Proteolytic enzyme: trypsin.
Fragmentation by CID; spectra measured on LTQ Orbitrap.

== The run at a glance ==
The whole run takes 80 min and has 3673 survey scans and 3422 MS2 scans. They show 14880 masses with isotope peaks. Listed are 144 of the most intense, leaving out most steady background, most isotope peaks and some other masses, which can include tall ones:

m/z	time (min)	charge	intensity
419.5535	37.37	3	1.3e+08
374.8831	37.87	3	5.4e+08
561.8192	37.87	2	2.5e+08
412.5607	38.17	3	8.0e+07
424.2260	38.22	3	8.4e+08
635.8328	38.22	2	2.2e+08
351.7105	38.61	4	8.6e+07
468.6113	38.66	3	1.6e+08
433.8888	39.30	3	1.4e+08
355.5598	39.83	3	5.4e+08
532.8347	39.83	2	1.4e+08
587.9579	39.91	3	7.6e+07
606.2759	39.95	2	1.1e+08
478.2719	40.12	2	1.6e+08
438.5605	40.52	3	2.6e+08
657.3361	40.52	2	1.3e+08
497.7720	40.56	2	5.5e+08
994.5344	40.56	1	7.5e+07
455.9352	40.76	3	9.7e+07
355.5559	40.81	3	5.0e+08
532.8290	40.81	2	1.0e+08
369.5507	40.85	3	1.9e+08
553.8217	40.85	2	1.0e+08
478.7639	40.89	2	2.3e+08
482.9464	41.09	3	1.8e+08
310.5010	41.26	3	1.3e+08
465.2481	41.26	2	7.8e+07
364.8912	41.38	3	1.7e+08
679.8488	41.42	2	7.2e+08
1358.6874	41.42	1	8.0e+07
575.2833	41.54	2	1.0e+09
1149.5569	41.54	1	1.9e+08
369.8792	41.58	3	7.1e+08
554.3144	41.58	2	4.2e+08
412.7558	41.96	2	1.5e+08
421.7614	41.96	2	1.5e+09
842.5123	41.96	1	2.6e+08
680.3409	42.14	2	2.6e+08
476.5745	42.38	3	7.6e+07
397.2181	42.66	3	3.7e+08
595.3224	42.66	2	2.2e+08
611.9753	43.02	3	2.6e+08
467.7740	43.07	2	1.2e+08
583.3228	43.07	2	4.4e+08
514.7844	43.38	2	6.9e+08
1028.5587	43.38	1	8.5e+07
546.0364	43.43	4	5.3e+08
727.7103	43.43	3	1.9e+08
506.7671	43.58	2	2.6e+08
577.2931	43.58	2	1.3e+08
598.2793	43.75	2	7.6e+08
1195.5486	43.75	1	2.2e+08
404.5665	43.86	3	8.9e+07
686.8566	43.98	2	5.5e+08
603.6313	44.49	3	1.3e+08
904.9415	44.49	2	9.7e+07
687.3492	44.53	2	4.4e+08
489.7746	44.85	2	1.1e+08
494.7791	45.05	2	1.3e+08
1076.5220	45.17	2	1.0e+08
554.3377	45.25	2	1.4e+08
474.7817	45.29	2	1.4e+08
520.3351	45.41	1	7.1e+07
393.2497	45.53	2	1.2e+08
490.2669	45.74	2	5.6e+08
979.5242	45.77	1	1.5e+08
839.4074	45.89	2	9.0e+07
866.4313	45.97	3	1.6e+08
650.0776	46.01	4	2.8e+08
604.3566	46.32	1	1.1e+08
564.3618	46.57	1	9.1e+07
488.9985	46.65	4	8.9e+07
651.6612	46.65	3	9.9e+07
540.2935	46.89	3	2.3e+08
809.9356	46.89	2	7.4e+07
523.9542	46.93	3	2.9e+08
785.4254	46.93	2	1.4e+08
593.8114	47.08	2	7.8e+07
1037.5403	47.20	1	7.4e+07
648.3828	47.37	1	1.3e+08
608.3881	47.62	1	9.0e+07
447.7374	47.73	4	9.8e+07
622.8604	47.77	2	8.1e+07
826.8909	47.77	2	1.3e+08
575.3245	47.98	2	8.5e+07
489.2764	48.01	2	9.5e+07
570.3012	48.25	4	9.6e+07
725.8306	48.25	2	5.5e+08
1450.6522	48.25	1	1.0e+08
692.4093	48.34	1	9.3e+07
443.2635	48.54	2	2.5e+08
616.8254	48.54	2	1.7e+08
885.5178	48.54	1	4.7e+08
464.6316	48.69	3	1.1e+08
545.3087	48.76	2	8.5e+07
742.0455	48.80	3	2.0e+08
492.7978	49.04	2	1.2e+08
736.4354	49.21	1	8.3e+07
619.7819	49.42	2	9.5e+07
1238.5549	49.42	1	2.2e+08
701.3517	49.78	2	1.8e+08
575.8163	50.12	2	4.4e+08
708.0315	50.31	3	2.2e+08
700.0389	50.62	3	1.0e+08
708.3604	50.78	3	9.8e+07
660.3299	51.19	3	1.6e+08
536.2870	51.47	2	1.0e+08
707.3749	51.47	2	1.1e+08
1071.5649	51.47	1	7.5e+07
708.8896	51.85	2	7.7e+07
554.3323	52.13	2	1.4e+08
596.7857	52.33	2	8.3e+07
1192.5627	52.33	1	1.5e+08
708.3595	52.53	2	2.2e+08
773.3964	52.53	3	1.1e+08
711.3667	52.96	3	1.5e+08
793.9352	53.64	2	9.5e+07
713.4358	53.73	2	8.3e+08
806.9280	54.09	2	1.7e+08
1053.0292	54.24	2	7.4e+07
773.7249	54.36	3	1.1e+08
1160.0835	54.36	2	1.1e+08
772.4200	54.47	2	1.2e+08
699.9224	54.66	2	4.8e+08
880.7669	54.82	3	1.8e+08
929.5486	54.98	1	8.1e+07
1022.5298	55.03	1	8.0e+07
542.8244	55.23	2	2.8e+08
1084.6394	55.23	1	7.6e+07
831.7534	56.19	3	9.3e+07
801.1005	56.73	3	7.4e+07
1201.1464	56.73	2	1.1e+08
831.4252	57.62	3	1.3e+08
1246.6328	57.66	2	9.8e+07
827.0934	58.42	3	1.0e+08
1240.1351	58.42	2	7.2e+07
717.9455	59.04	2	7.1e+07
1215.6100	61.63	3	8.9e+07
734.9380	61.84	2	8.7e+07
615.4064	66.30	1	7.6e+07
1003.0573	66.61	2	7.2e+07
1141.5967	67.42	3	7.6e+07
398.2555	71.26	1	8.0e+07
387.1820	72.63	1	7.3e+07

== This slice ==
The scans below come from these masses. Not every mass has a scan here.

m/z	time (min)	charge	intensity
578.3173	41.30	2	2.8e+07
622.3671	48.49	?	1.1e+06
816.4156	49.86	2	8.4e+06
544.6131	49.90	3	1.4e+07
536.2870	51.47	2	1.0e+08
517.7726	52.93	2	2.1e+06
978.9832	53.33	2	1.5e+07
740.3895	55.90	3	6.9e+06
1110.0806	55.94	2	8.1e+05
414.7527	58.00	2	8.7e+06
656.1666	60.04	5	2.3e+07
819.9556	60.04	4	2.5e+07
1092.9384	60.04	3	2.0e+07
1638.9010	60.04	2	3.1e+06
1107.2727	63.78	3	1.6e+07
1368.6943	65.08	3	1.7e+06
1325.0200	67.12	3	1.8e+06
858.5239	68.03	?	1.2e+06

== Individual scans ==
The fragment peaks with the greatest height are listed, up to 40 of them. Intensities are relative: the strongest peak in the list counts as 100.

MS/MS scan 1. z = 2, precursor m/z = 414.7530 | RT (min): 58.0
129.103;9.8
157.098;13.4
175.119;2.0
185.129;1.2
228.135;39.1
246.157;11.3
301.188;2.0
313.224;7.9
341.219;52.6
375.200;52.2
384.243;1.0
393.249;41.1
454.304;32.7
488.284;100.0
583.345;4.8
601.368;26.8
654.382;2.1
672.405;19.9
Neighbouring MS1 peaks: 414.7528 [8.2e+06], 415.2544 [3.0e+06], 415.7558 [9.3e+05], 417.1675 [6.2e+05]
Best match: VGALELAR, 75%; else VGALLEAR, 25%
The order of two neighbouring residues is in doubt.
Labelled peaks, assuming the first:
129.103	a2
157.098	b2
175.119	y1
185.129	AL internal
228.135	b3
246.157	y2
301.188	y5++
313.224	a4
341.219	b4
488.284	y4
583.345	b6
601.368	y5
654.382	b7
672.405	y6

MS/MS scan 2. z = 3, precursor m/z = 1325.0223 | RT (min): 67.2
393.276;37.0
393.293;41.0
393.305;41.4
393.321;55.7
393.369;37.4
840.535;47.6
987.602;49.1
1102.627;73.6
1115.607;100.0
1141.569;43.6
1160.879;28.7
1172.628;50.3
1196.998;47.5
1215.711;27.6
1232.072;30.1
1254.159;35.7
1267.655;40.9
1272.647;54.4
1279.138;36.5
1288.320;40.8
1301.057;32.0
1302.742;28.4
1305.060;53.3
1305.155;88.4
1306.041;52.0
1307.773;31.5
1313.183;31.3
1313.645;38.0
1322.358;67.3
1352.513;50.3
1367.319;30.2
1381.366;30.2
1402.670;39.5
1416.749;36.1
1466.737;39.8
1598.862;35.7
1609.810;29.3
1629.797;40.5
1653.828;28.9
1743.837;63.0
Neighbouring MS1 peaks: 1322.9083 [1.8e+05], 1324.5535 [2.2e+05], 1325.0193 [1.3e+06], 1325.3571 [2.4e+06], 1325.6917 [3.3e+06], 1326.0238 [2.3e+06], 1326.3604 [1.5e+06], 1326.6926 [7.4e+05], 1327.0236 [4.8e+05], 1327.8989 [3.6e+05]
Best match: unknown

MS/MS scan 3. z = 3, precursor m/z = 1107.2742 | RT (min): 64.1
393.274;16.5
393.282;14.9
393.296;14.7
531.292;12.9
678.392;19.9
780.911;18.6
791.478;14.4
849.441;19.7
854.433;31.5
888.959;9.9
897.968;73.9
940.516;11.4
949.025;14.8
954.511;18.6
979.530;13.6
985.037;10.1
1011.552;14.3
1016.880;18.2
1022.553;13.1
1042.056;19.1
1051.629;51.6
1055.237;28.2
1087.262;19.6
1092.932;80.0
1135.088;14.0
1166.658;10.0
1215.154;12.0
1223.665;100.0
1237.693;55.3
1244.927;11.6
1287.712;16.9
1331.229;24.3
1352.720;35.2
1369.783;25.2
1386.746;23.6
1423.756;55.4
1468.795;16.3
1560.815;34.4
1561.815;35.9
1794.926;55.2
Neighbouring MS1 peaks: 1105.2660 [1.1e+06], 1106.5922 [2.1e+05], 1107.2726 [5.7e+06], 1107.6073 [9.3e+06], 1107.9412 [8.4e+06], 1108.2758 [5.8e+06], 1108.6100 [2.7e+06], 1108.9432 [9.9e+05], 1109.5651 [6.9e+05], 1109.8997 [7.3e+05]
Best match: [Carbamyl]-IVQFQSKPNTILLPHHADADFLLFVLSGR, 55%
Labelled peaks:
531.292	b4
678.392	y6
780.911	y14++
791.478	y7
849.441	y15++
888.959	y16-H2O++
897.968	y16++
940.516	b16-NH3++
949.025	b16++
954.511	y17++
979.530	y26+++
1042.056	b18++
1051.629	y9
1055.237	y28+++
1135.088	b20++
1166.658	y10
1215.154	y22-NH3++
1223.665	y22++
1237.693	y11
1287.712	y23++
1331.229	y24++
1352.720	y12
1423.756	y13
1468.795	y26++
1560.815	y14
1561.815	y14 iso1
1794.926	y16

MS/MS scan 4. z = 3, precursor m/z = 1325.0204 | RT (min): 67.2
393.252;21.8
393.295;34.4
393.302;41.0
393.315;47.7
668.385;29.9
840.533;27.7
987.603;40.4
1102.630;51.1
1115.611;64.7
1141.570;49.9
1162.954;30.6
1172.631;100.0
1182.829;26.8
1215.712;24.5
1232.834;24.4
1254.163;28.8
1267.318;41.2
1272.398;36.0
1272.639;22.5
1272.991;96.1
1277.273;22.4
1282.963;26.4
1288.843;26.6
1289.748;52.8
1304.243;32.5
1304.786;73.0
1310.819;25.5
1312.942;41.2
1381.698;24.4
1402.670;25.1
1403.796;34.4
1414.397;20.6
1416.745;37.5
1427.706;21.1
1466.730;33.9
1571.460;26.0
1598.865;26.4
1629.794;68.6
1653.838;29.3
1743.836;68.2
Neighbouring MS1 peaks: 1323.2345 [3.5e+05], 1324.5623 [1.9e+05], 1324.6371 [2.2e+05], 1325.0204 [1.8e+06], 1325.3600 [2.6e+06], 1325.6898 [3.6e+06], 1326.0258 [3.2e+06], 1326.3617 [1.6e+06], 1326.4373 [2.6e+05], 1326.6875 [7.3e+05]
Best match: not identified

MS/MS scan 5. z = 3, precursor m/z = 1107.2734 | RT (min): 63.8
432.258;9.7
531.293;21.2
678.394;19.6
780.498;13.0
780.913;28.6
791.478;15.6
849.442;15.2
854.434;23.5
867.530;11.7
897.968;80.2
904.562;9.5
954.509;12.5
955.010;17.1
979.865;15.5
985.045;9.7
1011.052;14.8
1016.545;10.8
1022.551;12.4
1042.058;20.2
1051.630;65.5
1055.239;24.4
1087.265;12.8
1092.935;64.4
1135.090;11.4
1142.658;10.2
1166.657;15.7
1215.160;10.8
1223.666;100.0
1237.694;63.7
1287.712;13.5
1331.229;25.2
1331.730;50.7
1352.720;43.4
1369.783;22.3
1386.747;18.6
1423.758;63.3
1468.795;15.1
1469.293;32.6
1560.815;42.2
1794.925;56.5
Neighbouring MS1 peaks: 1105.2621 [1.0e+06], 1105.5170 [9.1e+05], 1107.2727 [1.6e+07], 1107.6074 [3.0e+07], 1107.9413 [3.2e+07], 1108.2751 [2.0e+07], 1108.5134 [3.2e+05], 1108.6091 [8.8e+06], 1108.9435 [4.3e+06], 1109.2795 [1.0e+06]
Best match: [Carbamyl]-IVQFQSKPNTILLPHHADADFLLFVLSGR, 65%
Labelled peaks:
432.258	y4
531.293	b4
678.394	y6
780.913	y14++
791.478	y7
849.442	y15++
897.968	y16++
904.562	y8
954.509	y17++
955.010	y17++ iso1
1011.052	y18++
1042.058	b18++
1051.630	y9
1055.239	y28+++
1135.090	b20++
1166.657	y10
1215.160	y22-NH3++
1223.666	y22++
1237.694	y11
1287.712	y23++
1331.229	y24++
1331.730	y24++ iso1
1352.720	y12
1423.758	y13
1468.795	y26++
1469.293	y26++ iso1
1560.815	y14
1794.925	y16

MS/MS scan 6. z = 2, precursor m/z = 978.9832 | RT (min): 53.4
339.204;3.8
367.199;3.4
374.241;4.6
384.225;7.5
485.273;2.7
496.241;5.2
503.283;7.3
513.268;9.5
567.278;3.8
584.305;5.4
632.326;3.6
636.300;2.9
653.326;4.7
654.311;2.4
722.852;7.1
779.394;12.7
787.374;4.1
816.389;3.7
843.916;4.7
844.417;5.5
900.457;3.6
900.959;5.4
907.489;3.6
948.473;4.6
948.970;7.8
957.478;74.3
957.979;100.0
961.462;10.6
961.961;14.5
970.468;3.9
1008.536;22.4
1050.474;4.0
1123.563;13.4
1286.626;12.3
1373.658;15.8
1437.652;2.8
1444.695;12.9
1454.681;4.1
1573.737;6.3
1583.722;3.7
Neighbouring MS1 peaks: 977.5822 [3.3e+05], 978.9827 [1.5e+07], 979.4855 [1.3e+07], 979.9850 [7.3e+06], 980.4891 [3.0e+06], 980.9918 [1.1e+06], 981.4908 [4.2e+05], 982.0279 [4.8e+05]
Best match: [Carbamyl]-NILEASYDTKFEEINK, 65%
Labelled peaks:
367.199	b3-NH3
374.241	y3
384.225	b3
485.273	y4-H2O
496.241	b4-NH3
503.283	y4
513.268	b4
567.278	b5-NH3
584.305	b5
632.326	y5
653.326	b6-H2O
654.311	b6-NH3
722.852	y12++
779.394	y6
787.374	y13++
816.389	b7-H2O
843.916	y14++
844.417	y14++ iso1
900.457	y15++
900.959	y15++ iso1
907.489	y7
970.468	prec-NH3++
1008.536	y8
1050.474	b9
1123.563	y9
1286.626	y10
1373.658	y11
1437.652	b12-NH3
1444.695	y12
1454.681	b12
1573.737	y13
1583.722	b13

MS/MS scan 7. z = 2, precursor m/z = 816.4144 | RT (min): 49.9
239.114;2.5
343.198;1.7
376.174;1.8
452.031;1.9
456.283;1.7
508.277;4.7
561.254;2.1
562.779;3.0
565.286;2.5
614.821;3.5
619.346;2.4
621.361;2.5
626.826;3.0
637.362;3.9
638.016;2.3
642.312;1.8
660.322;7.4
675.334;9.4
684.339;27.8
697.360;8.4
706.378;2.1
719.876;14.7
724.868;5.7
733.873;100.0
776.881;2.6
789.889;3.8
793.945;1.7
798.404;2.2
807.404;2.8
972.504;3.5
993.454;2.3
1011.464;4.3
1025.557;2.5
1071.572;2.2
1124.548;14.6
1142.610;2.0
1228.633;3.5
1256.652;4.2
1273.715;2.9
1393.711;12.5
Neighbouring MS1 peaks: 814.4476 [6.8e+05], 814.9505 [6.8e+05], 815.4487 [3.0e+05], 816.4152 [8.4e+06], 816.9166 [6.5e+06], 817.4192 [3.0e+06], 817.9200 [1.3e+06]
Best match: THHNAVTSYLKDVF, 99%
Labelled peaks:
239.114	b2
343.198	KDV internal
376.174	b3
456.283	LKDV internal
508.277	y4
561.254	b5
562.779	b10++
621.361	y5
626.826	b11++
642.312	b6-H2O
660.322	b6
675.334	b12-H2O++
684.339	b12++
697.360	y12++
724.868	b13-H2O++
733.873	b13++
807.404	prec-H2O++
972.504	y8
993.454	b9-H2O
1011.464	b9
1071.572	y9
1124.548	b10
1142.610	y10
1256.652	y11
1393.711	y12

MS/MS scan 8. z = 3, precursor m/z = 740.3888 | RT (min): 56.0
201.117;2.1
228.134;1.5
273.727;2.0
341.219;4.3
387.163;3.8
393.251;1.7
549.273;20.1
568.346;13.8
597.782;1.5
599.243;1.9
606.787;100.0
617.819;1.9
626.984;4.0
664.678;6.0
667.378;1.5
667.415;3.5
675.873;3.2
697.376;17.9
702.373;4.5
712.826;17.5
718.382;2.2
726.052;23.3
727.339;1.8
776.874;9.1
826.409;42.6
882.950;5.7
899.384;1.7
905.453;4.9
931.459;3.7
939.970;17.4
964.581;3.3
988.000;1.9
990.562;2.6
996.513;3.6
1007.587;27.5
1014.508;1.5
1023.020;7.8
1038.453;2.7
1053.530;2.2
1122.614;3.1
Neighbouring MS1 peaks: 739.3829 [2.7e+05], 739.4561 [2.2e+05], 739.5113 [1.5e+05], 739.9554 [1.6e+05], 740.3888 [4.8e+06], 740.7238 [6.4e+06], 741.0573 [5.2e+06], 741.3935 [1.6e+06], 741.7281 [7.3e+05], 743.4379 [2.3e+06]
Best match: [Carbamyl]-ALINLVKPDDRDPYYLDR, 90%
Labelled peaks:
228.134	b2
341.219	b3
387.163	DDR internal
549.273	y8++
568.346	b5
597.782	y9-H2O++
599.243	PDDRD internal
606.787	y9++
626.984	y15+++
664.678	y16+++
667.415	b6
697.376	b12++
702.373	y17+++
712.826	y11++
776.874	y12++
826.409	y6
882.950	y14++
931.459	y15-NH3++
939.970	y15++
988.000	y16-NH3++
990.562	b9-NH3
996.513	y16++
1007.587	b9
1014.508	b17-NH3++
1023.020	b17++
1122.614	b10

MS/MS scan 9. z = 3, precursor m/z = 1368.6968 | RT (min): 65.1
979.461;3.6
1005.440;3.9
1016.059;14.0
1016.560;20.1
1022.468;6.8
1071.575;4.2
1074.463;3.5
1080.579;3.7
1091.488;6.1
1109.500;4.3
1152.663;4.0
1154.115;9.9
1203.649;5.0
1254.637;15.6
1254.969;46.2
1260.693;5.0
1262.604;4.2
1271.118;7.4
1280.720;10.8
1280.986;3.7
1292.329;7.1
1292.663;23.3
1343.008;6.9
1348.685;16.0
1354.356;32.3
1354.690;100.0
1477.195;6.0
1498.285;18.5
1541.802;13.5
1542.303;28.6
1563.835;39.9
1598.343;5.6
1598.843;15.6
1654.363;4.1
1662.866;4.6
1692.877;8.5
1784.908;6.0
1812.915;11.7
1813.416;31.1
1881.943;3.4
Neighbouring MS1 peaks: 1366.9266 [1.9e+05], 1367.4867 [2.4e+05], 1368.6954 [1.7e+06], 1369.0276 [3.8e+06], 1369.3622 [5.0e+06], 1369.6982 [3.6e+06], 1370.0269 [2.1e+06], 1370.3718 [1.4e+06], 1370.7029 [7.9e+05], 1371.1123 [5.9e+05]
Best match: [Carbamyl]-WLHGNEELSPESYLVFEPLKEPGEGATTYLVTSVLR, 35%
Labelled peaks:
1005.440	b8-NH3
1016.059	y19++
1016.560	y19++ iso1
1022.468	b8
1071.575	y20-H2O++
1080.579	y20++
1091.488	b9-H2O
1109.500	b9
1152.663	y10
1154.115	y21++
1203.649	y22++
1254.637	y34+++
1254.969	y34+++ iso1
1262.604	b21-NH3++
1271.118	b21++
1280.720	y12
1292.329	y35+++
1292.663	y35+++ iso1
1498.285	y27++
1541.802	y28++
1542.303	y28++ iso1
1563.835	y15
1598.343	y29++
1598.843	y29++ iso1
1654.363	y30-NH3++
1662.866	y30++
1692.877	y16
1812.915	y33++
1813.416	y33++ iso1

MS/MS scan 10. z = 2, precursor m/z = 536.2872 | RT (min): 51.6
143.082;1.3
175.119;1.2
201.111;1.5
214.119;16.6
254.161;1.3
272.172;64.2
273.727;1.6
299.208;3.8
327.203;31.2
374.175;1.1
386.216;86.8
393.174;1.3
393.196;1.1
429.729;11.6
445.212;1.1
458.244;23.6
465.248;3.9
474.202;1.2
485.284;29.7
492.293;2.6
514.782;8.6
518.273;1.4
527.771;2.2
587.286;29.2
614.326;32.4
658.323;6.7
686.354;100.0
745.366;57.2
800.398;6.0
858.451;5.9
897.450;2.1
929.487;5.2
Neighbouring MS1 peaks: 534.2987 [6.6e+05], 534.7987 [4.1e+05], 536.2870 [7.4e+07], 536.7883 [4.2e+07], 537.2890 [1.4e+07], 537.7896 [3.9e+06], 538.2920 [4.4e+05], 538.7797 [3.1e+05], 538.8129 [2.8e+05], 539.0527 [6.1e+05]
Best match: [Carbamyl]-GLLC[Carbamidomethyl]PAEIR, 25%; else AAAASGGSRAPR, 15%
More than one sequence is compatible with the scan.
Labelled peaks, assuming the first:
175.119	y1
214.119	b2
299.208	a3
327.203	b3
429.729	y7++
527.771	prec-NH3++
745.366	y6
858.451	y7
897.450	b8

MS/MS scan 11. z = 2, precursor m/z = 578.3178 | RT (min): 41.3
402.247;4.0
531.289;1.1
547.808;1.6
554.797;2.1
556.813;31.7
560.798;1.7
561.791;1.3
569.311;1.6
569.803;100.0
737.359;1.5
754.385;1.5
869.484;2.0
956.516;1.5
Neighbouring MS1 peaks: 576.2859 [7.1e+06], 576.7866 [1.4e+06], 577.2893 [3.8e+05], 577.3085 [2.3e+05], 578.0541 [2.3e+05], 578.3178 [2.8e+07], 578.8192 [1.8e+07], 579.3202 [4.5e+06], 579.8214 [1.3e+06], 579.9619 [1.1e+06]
Best match: [Carbamyl]-RSPQLENLR, 70%
Labelled peaks:
402.247	y3
531.289	y4
569.311	prec-H2O++
569.803	prec-NH3++
737.359	b6-NH3
754.385	b6
869.484	y7
956.516	y8

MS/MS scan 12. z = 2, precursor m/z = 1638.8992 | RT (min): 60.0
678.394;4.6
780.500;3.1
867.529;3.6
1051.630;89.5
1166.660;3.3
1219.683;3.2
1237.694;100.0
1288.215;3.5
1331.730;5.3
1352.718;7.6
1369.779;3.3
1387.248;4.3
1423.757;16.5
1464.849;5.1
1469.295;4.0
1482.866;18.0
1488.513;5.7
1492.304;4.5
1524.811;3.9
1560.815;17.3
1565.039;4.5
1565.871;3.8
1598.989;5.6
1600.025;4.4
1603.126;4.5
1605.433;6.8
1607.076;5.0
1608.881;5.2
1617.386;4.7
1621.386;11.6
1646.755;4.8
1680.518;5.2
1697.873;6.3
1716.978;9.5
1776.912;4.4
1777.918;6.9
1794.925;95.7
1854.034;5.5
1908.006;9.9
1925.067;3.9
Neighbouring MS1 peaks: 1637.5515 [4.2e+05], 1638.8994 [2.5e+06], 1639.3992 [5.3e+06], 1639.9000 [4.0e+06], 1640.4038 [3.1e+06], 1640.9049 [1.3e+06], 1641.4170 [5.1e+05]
Best match: IVQFQSKPNTILLPHHADADFLLFVLSGR, 90%
Labelled peaks:
678.394	y6
1051.630	y9
1166.660	y10
1219.683	y11-H2O
1237.694	y11
1352.718	y12
1369.779	b12
1423.757	y13
1464.849	b13-H2O
1482.866	b13
1560.815	y14
1697.873	y15
1716.978	b15
1776.912	y16-H2O
1777.918	y16-H2O iso1
1794.925	y16
1854.034	b16
1908.006	y17
1925.067	b17

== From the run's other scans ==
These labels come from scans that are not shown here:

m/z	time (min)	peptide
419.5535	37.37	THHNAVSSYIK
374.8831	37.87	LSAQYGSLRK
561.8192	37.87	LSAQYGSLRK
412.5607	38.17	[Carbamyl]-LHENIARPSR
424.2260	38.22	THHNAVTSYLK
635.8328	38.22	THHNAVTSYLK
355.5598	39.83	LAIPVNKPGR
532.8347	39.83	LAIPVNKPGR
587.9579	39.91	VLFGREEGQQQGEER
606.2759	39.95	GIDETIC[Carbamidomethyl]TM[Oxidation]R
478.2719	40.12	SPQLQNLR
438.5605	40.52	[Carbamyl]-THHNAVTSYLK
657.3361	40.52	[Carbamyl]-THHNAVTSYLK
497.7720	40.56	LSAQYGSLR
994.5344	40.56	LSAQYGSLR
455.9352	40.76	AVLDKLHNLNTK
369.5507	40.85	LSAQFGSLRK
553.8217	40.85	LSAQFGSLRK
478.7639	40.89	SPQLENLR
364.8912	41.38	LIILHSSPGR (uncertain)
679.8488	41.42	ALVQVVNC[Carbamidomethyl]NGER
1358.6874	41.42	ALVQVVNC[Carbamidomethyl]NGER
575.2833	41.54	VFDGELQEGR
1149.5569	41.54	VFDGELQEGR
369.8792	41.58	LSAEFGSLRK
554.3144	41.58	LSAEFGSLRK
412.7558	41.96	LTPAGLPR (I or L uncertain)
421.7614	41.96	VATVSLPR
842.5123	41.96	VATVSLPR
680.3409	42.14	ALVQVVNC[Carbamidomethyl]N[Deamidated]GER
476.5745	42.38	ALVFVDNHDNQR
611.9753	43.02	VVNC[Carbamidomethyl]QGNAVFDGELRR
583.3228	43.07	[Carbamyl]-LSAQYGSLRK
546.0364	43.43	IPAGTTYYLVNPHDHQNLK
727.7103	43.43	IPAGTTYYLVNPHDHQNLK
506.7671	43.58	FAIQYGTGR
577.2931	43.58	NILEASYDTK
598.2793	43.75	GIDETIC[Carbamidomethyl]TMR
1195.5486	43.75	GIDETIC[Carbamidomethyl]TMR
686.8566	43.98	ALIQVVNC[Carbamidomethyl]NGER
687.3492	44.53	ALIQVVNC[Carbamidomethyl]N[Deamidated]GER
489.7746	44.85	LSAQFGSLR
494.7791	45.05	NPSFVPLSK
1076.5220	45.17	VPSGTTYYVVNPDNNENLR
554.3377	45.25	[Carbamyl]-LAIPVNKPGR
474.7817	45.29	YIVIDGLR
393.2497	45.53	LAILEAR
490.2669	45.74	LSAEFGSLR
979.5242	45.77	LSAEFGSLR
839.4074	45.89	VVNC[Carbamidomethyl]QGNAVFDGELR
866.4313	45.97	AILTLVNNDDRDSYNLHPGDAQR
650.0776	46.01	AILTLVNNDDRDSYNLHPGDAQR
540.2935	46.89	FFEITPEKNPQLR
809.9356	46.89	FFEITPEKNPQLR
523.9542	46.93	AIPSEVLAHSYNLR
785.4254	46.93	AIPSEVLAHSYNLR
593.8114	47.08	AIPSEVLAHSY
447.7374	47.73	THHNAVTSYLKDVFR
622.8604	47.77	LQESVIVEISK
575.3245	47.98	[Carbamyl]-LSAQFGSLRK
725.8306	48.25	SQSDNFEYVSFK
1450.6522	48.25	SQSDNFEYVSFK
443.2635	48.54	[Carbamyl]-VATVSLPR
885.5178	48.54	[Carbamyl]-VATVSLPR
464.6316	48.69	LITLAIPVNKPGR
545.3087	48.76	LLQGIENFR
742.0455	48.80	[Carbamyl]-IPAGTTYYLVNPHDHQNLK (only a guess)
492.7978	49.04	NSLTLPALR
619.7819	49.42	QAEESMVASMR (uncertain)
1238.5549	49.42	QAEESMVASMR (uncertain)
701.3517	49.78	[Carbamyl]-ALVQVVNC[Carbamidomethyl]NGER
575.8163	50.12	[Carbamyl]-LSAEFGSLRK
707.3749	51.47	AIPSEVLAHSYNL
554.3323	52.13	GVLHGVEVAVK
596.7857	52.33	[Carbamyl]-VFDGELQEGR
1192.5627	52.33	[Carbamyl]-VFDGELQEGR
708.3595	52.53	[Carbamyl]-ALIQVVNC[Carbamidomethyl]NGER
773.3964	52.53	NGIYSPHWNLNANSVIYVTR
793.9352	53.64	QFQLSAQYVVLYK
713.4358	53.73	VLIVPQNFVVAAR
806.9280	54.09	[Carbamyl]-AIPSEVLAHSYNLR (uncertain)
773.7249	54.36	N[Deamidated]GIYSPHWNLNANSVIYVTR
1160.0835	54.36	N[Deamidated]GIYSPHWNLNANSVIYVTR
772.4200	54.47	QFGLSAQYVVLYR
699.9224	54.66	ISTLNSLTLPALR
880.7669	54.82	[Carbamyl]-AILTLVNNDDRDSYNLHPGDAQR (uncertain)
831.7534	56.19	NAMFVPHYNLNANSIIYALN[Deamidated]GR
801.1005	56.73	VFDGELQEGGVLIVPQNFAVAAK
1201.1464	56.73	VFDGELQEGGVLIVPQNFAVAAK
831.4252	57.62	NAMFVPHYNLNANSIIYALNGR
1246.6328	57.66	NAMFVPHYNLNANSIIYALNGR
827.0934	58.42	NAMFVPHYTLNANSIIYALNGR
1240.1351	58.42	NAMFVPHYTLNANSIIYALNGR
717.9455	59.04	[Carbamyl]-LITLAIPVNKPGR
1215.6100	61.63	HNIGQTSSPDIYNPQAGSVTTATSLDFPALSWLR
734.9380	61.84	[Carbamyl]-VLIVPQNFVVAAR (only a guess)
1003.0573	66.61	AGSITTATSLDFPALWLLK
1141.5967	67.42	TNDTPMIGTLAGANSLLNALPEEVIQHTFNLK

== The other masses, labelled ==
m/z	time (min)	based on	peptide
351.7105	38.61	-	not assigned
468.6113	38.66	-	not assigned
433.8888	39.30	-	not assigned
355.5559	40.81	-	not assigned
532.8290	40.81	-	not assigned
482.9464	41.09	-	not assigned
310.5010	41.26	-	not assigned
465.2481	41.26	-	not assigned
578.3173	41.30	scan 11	[Carbamyl]-RSPQLENLR (uncertain)
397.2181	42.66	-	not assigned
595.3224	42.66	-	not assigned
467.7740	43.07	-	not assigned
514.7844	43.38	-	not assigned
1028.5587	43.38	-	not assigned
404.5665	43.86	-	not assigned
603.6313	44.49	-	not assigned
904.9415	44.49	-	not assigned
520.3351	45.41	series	probably an ethoxylated polymer, in a series with steps of C2H4O
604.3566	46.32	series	probably an ethoxylated polymer, in a series with steps of C2H4O
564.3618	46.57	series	probably an ethoxylated polymer, in a series with steps of C2H4O
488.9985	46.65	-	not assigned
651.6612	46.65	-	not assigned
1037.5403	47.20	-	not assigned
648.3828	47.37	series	probably an ethoxylated polymer, in a series with steps of C2H4O
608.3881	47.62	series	probably an ethoxylated polymer, in a series with steps of C2H4O
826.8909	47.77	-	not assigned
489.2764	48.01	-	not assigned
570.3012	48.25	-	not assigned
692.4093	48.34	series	probably an ethoxylated polymer, in a series with steps of C2H4O
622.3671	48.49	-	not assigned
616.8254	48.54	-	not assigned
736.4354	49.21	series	probably an ethoxylated polymer, in a series with steps of C2H4O
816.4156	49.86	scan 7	THHNAVTSYLKDVF
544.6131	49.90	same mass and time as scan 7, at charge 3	THHNAVTSYLKDVF
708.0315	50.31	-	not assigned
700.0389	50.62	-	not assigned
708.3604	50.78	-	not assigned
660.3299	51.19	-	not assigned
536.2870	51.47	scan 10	[Carbamyl]-GLLC[Carbamidomethyl]PAEIR (only a guess)
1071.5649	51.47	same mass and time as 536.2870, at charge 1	[Carbamyl]-GLLC[Carbamidomethyl]PAEIR (only a guess)
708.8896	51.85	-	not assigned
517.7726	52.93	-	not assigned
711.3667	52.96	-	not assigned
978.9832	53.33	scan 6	[Carbamyl]-NILEASYDTKFEEINK (uncertain)
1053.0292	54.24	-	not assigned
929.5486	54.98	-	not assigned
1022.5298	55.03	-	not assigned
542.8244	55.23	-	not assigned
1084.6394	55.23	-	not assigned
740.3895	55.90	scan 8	[Carbamyl]-ALINLVKPDDRDPYYLDR
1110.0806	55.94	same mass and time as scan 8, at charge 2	[Carbamyl]-ALINLVKPDDRDPYYLDR
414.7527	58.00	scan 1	VGALELAR (uncertain)
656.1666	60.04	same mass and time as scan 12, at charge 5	IVQFQSKPNTILLPHHADADFLLFVLSGR
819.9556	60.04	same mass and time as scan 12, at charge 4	IVQFQSKPNTILLPHHADADFLLFVLSGR
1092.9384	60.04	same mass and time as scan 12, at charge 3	IVQFQSKPNTILLPHHADADFLLFVLSGR
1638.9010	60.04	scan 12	IVQFQSKPNTILLPHHADADFLLFVLSGR
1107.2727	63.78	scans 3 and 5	[Carbamyl]-IVQFQSKPNTILLPHHADADFLLFVLSGR (uncertain)
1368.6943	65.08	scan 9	[Carbamyl]-WLHGNEELSPESYLVFEPLKEPGEGATTYLVTSVLR (only a guess)
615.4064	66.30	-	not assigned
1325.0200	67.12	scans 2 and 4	not assigned
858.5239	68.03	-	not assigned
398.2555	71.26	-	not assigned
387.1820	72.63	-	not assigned